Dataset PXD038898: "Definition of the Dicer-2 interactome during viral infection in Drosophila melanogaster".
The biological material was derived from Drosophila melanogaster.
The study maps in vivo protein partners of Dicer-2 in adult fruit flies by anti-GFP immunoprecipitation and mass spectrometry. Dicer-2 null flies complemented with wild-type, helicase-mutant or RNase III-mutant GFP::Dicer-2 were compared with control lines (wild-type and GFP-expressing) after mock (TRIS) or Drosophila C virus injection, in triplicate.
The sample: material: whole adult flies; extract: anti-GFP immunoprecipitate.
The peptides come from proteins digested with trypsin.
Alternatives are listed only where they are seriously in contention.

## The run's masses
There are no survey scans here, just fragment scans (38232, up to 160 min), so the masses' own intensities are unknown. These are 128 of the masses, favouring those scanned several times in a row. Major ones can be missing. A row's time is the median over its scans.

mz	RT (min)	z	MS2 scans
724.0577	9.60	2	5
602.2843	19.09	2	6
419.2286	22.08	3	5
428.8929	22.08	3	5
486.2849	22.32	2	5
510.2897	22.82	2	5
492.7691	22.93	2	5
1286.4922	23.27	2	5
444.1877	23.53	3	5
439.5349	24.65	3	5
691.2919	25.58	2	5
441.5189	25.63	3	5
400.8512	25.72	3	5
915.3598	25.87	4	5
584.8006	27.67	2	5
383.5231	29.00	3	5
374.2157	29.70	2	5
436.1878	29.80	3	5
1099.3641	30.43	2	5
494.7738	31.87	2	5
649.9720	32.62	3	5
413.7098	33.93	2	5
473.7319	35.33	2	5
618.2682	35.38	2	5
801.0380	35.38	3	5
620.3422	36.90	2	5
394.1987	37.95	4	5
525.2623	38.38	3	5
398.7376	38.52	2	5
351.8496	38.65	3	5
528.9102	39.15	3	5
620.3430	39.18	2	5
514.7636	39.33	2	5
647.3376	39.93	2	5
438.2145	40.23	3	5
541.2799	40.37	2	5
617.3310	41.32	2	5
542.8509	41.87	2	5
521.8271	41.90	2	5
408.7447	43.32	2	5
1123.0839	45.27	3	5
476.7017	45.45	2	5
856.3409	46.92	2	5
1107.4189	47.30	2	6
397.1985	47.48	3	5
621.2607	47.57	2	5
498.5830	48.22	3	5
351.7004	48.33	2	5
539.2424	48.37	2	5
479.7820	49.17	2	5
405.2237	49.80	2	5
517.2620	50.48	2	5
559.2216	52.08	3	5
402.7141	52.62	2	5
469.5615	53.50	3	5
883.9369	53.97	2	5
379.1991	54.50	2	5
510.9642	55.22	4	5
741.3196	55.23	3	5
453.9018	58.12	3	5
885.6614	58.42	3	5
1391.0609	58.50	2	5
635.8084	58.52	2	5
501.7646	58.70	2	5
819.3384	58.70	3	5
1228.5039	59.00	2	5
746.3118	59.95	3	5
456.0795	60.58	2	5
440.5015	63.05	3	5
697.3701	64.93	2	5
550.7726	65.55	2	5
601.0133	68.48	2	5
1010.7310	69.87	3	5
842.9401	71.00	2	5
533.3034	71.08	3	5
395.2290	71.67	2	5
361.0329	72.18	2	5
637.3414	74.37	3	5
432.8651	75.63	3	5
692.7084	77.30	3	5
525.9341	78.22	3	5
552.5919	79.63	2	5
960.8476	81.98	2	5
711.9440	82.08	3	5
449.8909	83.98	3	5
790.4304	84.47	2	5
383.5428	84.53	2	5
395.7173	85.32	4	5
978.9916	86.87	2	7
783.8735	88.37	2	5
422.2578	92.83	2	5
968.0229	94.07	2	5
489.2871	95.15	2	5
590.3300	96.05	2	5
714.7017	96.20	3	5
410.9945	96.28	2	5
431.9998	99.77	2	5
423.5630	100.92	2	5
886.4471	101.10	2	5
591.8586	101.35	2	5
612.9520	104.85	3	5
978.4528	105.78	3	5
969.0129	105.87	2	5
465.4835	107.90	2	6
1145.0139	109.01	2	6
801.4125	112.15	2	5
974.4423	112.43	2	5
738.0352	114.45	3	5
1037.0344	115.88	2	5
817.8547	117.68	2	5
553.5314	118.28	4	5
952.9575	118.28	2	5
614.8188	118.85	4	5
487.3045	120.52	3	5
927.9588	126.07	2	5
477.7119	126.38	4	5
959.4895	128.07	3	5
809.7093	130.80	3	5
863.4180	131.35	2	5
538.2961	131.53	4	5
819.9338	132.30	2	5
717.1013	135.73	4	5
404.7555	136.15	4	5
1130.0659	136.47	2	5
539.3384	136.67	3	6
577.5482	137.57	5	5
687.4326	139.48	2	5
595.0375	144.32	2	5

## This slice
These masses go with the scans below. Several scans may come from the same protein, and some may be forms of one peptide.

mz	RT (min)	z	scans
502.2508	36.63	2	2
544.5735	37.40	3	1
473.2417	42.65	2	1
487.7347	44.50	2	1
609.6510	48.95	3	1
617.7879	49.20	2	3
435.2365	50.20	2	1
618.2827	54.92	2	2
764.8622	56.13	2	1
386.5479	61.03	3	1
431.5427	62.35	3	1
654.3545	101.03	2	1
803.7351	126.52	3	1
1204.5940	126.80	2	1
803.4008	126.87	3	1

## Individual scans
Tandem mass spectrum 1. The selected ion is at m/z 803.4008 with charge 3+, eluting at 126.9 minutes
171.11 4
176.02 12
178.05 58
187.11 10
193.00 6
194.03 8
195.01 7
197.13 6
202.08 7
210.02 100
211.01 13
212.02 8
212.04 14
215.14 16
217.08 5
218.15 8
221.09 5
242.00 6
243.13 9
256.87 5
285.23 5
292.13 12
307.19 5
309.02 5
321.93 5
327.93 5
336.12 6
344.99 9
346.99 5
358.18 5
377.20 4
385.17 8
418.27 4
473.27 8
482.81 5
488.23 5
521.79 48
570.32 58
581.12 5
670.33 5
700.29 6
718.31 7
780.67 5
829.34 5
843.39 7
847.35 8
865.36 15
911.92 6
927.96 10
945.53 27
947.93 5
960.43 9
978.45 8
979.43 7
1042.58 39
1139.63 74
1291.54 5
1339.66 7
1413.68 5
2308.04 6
Top candidate: EIGYDGTELYQPPPTLSESLAK (strong)
Annotated peaks:
ion	m/z
y2	218.15
y4	418.27
y9	945.53
y9^2	473.27
y10	1042.58
y10^2	521.79
y11	1139.63
y11^2	570.32
b2	243.13
b8	865.36
b9	978.45
b7-H2O	718.31
b8-H2O	847.35
b9-H2O	960.43
a2	215.14
int. IG	171.11
int. SE	217.08
int. GY	221.09
int. YQ	292.13
int. GYD	336.12

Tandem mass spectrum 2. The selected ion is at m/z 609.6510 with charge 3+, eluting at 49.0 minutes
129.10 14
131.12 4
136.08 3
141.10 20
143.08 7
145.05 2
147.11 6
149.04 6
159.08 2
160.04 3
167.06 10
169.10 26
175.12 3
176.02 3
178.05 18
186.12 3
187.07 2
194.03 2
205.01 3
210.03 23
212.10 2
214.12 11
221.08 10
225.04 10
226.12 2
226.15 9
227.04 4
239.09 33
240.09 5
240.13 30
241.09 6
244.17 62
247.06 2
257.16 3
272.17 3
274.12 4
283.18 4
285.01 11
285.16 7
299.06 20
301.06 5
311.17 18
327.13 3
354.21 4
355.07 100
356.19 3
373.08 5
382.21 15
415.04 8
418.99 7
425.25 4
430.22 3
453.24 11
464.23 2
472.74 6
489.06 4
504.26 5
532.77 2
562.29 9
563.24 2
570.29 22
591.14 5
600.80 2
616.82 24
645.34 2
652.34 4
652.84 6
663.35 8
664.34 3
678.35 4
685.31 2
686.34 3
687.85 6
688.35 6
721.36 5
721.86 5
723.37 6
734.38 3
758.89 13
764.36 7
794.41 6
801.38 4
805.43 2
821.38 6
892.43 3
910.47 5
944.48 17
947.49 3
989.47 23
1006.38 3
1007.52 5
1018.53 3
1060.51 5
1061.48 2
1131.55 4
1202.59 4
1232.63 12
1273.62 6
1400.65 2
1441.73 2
Top candidate: AAPAAAAAPAGPPKDPNDPK (very strong)
Annotated peaks:
ion	m/z
y1	147.11
y2	244.17
y5	570.29
y6	685.31
y8	910.47
y9	1007.52
y9^2	504.26
y10^2	532.77
y12	1232.63
y12^2	616.82
y13^2	652.34
y14^2	687.85
y15^2	723.37
y16^2	758.89
y17^2	794.41
y18^3	562.29
b2	143.08
b3	240.13
b4	311.17
b5	382.21
b6	453.24
y1-H2O	129.10
y2-H2O	226.15
a4	283.18
a5	354.21
a6	425.25
int. AAA	214.12
int. PAG	226.12
int. AAAA	285.16
int. DPN	327.13
y13^2 M+1	652.84
y14^2 M+1	688.35

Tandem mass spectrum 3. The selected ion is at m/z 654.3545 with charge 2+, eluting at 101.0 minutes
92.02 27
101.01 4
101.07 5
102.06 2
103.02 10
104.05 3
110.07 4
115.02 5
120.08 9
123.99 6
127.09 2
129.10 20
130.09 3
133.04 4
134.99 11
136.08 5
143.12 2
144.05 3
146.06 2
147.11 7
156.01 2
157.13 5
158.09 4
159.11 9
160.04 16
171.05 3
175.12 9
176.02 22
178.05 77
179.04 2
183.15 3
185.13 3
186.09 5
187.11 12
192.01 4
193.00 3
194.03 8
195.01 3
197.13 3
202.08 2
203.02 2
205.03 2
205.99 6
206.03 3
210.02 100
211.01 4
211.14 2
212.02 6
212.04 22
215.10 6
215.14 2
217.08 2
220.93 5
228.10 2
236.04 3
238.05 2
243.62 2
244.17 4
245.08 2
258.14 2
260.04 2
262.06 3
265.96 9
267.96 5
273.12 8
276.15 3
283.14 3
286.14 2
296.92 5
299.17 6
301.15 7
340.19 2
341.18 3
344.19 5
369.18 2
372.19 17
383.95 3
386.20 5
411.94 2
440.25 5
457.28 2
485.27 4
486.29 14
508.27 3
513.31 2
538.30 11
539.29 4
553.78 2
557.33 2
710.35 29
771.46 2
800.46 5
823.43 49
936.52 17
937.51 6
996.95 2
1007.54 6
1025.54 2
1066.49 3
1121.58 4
Top candidate: VSNAIIGDLSYR (very strong)
Annotated peaks:
ion	m/z
y1	175.12
y4	538.30
y6	710.35
y7	823.43
y8	936.52
y9	1007.54
y10	1121.58
b2	187.11
b3	301.15
b4	372.19
b5	485.27
y1-NH3	158.09
b3-H2O	283.14
a2	159.11
a4	344.19
a5	457.28
int. SNA	273.12
int. NAI	299.17
int. SNAI	386.20
immonium Y	136.08

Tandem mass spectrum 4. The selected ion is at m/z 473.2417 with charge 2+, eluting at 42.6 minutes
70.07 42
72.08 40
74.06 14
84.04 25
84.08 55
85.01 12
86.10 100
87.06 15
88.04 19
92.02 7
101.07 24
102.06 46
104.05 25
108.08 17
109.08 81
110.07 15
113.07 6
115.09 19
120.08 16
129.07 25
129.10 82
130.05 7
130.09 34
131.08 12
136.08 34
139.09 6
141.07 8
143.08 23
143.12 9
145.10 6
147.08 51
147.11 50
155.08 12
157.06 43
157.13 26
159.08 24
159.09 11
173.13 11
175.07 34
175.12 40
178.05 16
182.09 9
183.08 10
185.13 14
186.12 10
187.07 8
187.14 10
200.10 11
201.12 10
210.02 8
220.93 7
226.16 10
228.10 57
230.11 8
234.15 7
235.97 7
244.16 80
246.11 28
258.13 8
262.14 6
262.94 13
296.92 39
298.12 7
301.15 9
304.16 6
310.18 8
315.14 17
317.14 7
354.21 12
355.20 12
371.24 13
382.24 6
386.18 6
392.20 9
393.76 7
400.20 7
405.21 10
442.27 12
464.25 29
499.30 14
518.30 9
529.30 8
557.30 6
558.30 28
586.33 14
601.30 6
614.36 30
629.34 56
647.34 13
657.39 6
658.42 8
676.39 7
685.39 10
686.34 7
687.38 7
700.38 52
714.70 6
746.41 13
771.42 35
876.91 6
Top candidate: SSAAAWQPK (very strong)
Annotated peaks:
ion	m/z
y1	147.11
y2	244.16
y4	558.30
y5	629.34
y6	700.38
y7	771.42
b2	175.07
b3	246.11
b4	317.14
y1-H2O	129.10
y1-NH3	130.09
y2-H2O	226.16
y3-H2O	354.21
y3-NH3	355.20
b2-H2O	157.06
b3-H2O	228.10
a2	147.08
int. SAA	230.11
int. AWQ	386.18
int. AAAW	400.20
immonium P	70.07
immonium Q-NH3	84.04
immonium K-NH3	84.08
immonium Q	101.07
immonium W	159.09

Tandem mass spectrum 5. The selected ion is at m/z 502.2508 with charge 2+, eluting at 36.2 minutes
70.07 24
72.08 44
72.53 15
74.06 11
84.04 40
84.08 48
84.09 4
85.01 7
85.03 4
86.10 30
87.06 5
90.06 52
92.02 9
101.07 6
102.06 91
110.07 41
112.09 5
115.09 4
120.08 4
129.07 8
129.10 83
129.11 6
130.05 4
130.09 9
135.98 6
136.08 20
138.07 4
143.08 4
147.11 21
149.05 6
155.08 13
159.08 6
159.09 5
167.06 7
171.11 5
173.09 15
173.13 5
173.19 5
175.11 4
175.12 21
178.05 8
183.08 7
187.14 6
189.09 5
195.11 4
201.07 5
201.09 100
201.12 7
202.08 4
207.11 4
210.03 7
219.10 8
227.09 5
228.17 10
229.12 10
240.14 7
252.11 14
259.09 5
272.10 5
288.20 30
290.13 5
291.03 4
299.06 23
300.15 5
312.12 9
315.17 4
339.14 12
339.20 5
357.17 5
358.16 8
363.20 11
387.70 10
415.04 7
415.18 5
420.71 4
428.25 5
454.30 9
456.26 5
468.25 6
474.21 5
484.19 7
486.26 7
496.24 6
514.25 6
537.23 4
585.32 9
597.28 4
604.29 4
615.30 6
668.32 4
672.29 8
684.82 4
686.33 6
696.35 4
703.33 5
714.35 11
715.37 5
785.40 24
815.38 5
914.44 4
Top candidate: VKEEVEAEA (very strong)
Annotated peaks:
ion	m/z
y1	90.06
y2	219.10
y3	290.13
b2	228.17
b4	486.26
b5	585.32
b7	785.40
b8	914.44
y2-H2O	201.09
b3-H2O	339.20
b4-H2O	468.25
b6-H2O	696.35
int. VEA	300.15
int. EEV	358.16
immonium V	72.08
immonium E-H2O	84.04
immonium K-NH3	84.08
immonium E	102.06

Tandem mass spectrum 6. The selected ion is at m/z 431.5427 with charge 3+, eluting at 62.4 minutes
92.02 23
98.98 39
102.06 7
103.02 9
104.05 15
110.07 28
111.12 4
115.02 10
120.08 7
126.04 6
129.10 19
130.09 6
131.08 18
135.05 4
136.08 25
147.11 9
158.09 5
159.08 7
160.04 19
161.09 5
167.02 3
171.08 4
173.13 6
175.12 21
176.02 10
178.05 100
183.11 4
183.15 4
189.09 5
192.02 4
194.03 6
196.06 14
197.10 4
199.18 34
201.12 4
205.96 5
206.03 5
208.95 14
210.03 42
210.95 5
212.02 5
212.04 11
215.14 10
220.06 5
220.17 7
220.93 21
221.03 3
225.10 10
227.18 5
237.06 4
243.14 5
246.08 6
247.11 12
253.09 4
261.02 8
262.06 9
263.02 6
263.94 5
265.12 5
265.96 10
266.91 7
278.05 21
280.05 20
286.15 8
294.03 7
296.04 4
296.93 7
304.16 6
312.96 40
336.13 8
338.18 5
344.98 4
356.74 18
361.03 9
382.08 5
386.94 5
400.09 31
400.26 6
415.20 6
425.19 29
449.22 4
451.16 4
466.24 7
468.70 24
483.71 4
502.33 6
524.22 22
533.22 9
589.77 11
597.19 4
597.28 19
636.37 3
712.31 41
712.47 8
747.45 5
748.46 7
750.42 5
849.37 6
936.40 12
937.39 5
Top candidate: LLESHDMQYR via the M+1 peak (very strong)
Annotated peaks:
ion	m/z
y1	175.12
y2	338.18
y3	466.24
y4	597.28
y5	712.31
y6	849.37
y6^2	425.19
y7	936.40
y7^2	468.70
y8^2	533.22
y9^2	589.77
b2	227.18
y1-NH3	158.09
y3-NH3	449.22
y8-H2O^2	524.22
a2	199.18
immonium E	102.06
immonium M	104.05
immonium H	110.07
immonium Y	136.08

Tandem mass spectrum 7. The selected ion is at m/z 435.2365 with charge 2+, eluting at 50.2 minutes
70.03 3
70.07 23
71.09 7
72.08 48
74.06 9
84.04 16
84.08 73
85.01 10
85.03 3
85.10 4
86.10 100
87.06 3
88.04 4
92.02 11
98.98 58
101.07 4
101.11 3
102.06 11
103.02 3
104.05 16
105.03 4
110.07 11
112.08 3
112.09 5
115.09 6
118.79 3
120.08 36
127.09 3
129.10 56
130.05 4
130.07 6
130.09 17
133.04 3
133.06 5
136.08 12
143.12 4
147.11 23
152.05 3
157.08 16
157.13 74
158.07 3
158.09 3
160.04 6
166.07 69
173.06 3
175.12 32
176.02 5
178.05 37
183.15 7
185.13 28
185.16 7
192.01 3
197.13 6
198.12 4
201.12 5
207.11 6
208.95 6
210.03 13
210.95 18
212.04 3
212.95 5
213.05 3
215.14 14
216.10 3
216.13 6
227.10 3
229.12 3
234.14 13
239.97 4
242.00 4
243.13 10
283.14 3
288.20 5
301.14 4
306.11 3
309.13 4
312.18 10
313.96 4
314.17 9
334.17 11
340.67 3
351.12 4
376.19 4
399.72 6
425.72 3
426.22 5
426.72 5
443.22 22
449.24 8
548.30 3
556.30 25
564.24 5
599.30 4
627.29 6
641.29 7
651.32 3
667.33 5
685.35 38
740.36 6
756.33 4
Top candidate: ALEIMHR (very strong)
Annotated peaks:
ion	m/z
y1	175.12
y2	312.18
y3	443.22
y4	556.30
y5	685.35
y6^2	399.72
b2	185.13
b3	314.17
y1-NH3	158.09
y5-H2O	667.33
y5-H2O^2	334.17
a2	157.13
prec-NH3^2	426.72
immonium E-H2O	84.04
immonium L/I	86.10
immonium E	102.06
immonium M	104.05
immonium H	110.07
immonium R-NH3	112.09

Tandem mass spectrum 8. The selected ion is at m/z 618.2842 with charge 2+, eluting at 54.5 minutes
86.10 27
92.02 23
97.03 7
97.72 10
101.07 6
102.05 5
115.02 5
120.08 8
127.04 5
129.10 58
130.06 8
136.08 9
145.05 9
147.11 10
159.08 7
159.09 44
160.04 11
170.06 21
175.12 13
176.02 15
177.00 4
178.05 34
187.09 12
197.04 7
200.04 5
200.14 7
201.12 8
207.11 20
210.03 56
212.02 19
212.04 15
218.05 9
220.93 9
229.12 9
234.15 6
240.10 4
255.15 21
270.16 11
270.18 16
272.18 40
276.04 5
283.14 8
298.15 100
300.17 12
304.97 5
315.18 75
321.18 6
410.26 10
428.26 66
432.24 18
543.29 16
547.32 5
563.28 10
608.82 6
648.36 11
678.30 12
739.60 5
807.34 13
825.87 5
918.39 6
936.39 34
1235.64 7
Top candidate: WLEEN(deam)GGGASSK (strong)
Annotated peaks:
ion	m/z
y1	147.11
y2	234.15
y3	321.18
y7	563.28
y8	678.30
y9	807.34
y10	936.39
b2	300.17
y1-H2O	129.10
y10-H2O	918.39
a2	272.18
immonium L/I	86.10
immonium E	102.05
immonium W	159.09

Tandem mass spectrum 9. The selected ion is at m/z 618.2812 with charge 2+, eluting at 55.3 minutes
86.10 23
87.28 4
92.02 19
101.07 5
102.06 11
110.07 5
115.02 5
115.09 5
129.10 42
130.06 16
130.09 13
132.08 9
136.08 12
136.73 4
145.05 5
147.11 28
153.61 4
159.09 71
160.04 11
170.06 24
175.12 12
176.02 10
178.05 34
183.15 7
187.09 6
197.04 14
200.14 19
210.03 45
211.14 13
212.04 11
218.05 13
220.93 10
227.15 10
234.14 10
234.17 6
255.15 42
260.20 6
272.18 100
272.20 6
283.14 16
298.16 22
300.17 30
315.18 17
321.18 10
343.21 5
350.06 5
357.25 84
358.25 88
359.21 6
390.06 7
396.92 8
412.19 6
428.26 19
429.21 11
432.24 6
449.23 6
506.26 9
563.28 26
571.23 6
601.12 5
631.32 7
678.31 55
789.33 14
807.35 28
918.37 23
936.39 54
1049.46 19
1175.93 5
Same precursor as scan 8. Recurring here: scan 8's b2, y1, y2, y3, y7, y8, y9 and y10.
Top candidate: WLEEN(deam)GGGASSK (very strong)
Annotated peaks:
ion	m/z
y1	147.11
y2	234.14
y3	321.18
y5	449.23
y6	506.26
y7	563.28
y8	678.31
y9	807.35
y10	936.39
y11	1049.46
b2	300.17
b3	429.21
y1-H2O	129.10
y1-NH3	130.09
y9-H2O	789.33
y10-H2O	918.37
a2	272.18
immonium L/I	86.10
immonium E	102.06
immonium W	159.09

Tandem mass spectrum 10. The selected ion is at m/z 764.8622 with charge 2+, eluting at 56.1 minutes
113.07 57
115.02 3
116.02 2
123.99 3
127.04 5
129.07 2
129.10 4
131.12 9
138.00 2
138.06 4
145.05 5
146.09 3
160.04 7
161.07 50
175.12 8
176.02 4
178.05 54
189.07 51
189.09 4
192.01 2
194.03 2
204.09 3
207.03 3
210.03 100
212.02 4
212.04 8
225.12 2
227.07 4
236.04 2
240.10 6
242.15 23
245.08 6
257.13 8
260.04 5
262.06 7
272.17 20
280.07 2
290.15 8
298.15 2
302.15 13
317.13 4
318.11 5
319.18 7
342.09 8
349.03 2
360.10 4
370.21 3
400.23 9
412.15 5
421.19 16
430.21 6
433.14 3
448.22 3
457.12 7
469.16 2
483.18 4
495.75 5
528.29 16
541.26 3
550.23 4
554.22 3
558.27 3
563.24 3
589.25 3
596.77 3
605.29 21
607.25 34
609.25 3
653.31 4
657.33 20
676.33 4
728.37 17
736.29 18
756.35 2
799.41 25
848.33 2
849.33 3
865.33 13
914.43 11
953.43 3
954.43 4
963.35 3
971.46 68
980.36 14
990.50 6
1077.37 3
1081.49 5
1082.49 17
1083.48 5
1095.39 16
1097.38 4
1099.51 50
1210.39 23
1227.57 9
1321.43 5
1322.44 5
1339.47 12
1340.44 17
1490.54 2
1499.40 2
Top candidate: GMLQQGDAAEQQPR (very strong)
Annotated peaks:
ion	m/z
y1	175.12
y2	272.17
y3	400.23
y4	528.29
y5	657.33
y6	728.37
y7	799.41
y8	914.43
y9	971.46
y10	1099.51
y11	1227.57
b2	189.07
b3	302.15
b4	430.21
b5	558.27
y9-NH3	954.43
y10-NH3	1082.49
y10-H2O^2	541.26
y11-H2O^2	605.29
a2	161.07
prec-NH3^2	756.35
int. LQQ	370.21
Apparently also in the isolation window: GMEDDDEEGEMRD, 2+, precursor 764.26. Ions: y2 290.15, b3 318.11, y3 421.19, y4 550.23, y5 607.25, y6 736.29, y7 865.33, y8 980.36, y9 1095.39

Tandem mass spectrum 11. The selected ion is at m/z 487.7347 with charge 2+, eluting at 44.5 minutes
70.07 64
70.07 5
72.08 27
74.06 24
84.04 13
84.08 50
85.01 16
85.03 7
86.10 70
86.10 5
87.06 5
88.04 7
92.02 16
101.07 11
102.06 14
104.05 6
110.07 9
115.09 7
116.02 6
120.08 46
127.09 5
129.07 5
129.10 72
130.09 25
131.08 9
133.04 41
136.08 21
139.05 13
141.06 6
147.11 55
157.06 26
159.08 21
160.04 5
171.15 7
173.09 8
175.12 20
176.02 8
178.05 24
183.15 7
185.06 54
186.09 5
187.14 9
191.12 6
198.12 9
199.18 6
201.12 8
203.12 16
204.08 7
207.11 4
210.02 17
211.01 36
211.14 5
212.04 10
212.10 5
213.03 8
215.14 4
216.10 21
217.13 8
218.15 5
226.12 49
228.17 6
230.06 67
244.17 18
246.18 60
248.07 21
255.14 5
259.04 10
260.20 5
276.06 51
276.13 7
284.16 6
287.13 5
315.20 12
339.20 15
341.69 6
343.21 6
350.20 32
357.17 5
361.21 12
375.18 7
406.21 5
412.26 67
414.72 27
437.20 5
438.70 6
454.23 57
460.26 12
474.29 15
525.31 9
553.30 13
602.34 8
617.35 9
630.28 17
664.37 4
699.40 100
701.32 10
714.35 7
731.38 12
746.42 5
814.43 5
Top candidate: C(cam)DPQIDVK (very strong)
Annotated peaks:
ion	m/z
y1	147.11
y2	246.18
y3	361.21
y4	474.29
y5	602.34
y6	699.40
y6^2	350.20
y7	814.43
b2	276.06
y1-H2O	129.10
y1-NH3	130.09
y2-H2O	228.17
y6-NH3^2	341.69
a1	133.04
a2	248.07
int. PQI	339.20
int. DPQI	454.23
int. PQIDV	553.30
immonium P	70.07
immonium V	72.08
immonium Q-NH3	84.04
immonium K-NH3	84.08
immonium L/I	86.10
immonium D	88.04
immonium Q	101.07

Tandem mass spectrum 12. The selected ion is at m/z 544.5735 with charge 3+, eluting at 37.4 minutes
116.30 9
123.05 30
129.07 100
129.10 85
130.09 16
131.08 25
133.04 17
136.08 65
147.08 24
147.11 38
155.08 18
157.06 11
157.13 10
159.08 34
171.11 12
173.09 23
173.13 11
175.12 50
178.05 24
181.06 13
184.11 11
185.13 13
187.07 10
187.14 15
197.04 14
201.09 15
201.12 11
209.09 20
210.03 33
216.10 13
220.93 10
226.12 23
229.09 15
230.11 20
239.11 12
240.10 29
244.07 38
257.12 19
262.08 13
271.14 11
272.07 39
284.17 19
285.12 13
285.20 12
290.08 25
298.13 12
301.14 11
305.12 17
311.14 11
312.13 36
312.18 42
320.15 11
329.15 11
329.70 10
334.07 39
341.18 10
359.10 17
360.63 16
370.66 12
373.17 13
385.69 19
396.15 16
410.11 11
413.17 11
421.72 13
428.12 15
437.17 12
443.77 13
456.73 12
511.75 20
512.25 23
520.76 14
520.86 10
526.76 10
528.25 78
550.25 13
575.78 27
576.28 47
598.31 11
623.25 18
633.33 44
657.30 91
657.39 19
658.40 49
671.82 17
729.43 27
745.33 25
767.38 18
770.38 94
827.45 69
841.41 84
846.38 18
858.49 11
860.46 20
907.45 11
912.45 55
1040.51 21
Top candidate: EC(cam)SSQQAALESEHR (very strong)
Annotated peaks:
ion	m/z
y1	175.12
y2	312.18
y4	528.25
y5	657.30
y5^2	329.15
y6	770.38
y6^2	385.69
y7	841.41
y8	912.45
y8^2	456.73
y9	1040.51
y9^2	520.76
y12^2	671.82
b2	290.08
y5-H2O^2	320.15
y9-H2O^2	511.75
y10-H2O^2	575.78
y10-NH3^2	576.28
b2-H2O	272.07
b3-H2O	359.10
a2	262.08
int. QAA	271.14
immonium C(cam)	133.04
y9-H2O^2 M+1	512.25

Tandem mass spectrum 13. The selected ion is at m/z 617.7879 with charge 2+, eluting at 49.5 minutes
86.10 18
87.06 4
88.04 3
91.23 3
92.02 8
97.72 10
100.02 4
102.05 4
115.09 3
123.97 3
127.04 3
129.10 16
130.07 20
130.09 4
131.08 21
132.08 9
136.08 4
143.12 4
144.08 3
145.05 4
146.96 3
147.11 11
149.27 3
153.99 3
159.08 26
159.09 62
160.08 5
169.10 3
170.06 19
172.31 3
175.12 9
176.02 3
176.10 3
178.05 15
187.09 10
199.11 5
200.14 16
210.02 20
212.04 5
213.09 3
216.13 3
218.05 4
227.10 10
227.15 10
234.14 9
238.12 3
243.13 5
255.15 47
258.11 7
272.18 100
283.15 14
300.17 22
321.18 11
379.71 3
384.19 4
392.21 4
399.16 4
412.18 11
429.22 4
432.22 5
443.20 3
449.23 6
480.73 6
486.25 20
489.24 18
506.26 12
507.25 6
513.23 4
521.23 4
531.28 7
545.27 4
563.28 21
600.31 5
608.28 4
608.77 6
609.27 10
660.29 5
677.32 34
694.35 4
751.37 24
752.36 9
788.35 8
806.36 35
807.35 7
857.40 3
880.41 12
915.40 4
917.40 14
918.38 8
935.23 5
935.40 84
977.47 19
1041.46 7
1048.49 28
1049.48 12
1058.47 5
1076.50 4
Against scan 9, the neutral mass is about 0.99 Da lighter. Recurring here: that scan's b2, b3, y1, y2, y3, y5, y6 and y7. Shifted by that mass: that scan's y8 to 677.32, y9 to 806.36, y10 to 935.40, y11 to 1048.49.
Top candidate: WLEENGGGASSK (very strong)
Annotated peaks:
ion	m/z
y1	147.11
y2	234.14
y3	321.18
y4	392.21
y5	449.23
y6	506.26
y7	563.28
y8	677.32
y9	806.36
y10	935.40
y11	1048.49
b2	300.17
b3	429.22
y1-H2O	129.10
y1-NH3	130.09
y2-H2O	216.13
y7-H2O	545.27
y8-NH3	660.29
y9-H2O	788.35
y10-H2O	917.40
y10-NH3	918.38
a2	272.18
prec-NH3^2	609.27
int. AS-CO	131.08
int. AS	159.08
int. LE	243.13
immonium L/I	86.10
immonium N	87.06
immonium E	102.05
immonium W	159.09

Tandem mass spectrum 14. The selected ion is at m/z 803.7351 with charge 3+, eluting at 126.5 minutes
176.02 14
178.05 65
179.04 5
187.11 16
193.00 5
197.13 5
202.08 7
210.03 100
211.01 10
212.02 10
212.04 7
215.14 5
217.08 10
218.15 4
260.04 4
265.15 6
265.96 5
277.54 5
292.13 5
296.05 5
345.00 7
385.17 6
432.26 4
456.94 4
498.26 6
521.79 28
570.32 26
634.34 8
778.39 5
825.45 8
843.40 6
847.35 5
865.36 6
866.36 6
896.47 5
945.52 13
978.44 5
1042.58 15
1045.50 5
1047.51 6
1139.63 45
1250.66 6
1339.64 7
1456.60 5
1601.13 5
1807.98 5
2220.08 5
Top candidate: EIGYDGTELYQPPPTLSESLAK via the M+1 peak (strong)
Annotated peaks:
ion	m/z
y2	218.15
y6	634.34
y9	945.52
y10	1042.58
y10^2	521.79
y11	1139.63
y11^2	570.32
b8	865.36
b9	978.44
y5-H2O^2	265.15
y12-NH3	1250.66
b8-H2O	847.35
a2	215.14

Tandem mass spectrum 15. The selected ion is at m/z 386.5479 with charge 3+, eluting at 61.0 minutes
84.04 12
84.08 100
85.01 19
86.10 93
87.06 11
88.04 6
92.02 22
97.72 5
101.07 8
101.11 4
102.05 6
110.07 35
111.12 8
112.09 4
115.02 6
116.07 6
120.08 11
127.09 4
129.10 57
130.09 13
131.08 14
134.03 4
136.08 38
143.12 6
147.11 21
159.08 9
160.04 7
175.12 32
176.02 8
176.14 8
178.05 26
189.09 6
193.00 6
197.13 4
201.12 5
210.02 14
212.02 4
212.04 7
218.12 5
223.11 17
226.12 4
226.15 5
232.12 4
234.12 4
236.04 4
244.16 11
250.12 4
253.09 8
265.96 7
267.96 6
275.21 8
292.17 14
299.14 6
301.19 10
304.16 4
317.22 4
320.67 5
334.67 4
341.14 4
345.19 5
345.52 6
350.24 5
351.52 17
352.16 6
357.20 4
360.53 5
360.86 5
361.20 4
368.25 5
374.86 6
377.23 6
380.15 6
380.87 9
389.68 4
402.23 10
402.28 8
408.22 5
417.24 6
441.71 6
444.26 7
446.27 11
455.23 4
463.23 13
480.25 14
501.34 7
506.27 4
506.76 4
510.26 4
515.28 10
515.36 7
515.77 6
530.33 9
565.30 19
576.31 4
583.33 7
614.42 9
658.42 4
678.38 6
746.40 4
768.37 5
Top candidate: KVDHIYTGPK (very strong)
Annotated peaks:
ion	m/z
y1	147.11
y2	244.16
y3	301.19
y4	402.23
y5	565.30
y6	678.38
y7^2	408.22
b4	480.25
b9^2	506.27
y1-H2O	129.10
y1-NH3	130.09
y2-H2O	226.15
y9-NH3^2	506.76
b4-NH3	463.23
b4-NH3^2	232.12
b5-NH3	576.31
a1	101.11
prec-NH3^3	380.87
int. VDH	352.16
immonium K-NH3	84.08
immonium L/I	86.10
immonium D	88.04
immonium H	110.07
immonium Y	136.08

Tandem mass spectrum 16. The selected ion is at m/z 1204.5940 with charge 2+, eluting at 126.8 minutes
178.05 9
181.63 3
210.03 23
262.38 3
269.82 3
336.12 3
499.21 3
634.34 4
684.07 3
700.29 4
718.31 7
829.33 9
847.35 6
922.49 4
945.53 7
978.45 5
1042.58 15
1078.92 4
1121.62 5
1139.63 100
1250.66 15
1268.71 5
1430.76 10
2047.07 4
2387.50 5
The same neutral mass as scan 1, in a different charge state and at about the same time. The peaks in common include that scan's b9, y9, y10 and y11.
Top candidate: EIGYDGTELYQPPPTLSESLAK (weak)
Annotated peaks:
ion	m/z
y6	634.34
y9	945.53
y10	1042.58
y11	1139.63
y13	1430.76
b9	978.45
y11-H2O	1121.62
y12-NH3	1250.66
b7-H2O	718.31
b8-H2O	847.35

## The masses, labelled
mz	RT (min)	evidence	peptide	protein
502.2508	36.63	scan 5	VKEEVEAEA	wupA
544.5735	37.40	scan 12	EC(cam)SSQQAALESEHR	sip1
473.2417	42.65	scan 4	SSAAAWQPK	sip1
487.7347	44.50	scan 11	C(cam)DPQIDVK	MED17
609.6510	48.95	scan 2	AAPAAAAAPAGPPKDPNDPK	wupA
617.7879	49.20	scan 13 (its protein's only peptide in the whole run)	WLEENGGGASSK	Ude (rests on one peptide)
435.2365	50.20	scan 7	ALEIMHR	sip1
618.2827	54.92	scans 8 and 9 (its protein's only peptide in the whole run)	WLEEN(deam)GGGASSK	Ude (rests on one peptide)
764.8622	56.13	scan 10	GMLQQGDAAEQQPR	sip1
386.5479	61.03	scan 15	KVDHIYTGPK	116 kDa U5 small nuclear ribonucleoprotein component (Q9VAX8)
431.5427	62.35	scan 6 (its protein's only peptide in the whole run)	LLESHDMQYR via the M+1 peak	Ude (rests on one peptide)
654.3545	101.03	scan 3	VSNAIIGDLSYR	MED17
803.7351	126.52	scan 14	EIGYDGTELYQPPPTLSESLAK via the M+1 peak	MED17
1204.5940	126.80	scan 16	EIGYDGTELYQPPPTLSESLAK (uncertain)	MED17, if the peptide is right
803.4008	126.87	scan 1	EIGYDGTELYQPPPTLSESLAK	MED17

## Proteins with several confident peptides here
- Scans 1, 3, 11 and 14: 3 peptides of Mediator of RNA polymerase II transcription subunit 17 (MED17, Q9VEC1). These scans cover residues 19-40, 182-193 and 577-584 of its 642 residues. Scan 16 may belong here too.
- Scans 2 and 5: 2 peptides of Troponin I (wupA, P36188). These scans cover residues 42-61 and 261-269 of its 269 residues.
- Scans 4, 7, 10 and 12: 4 peptides of Septin-interacting protein 1 (sip1, Q9Y103). These scans cover residues 369-382, 476-489, 509-517 and 726-732 of its 839 residues.
- Scans 6, 8, 9 and 13: 2 peptides of LD23619p (Ude, Q961C4). These scans cover residues 61-70 and 107-118 of its 355 residues.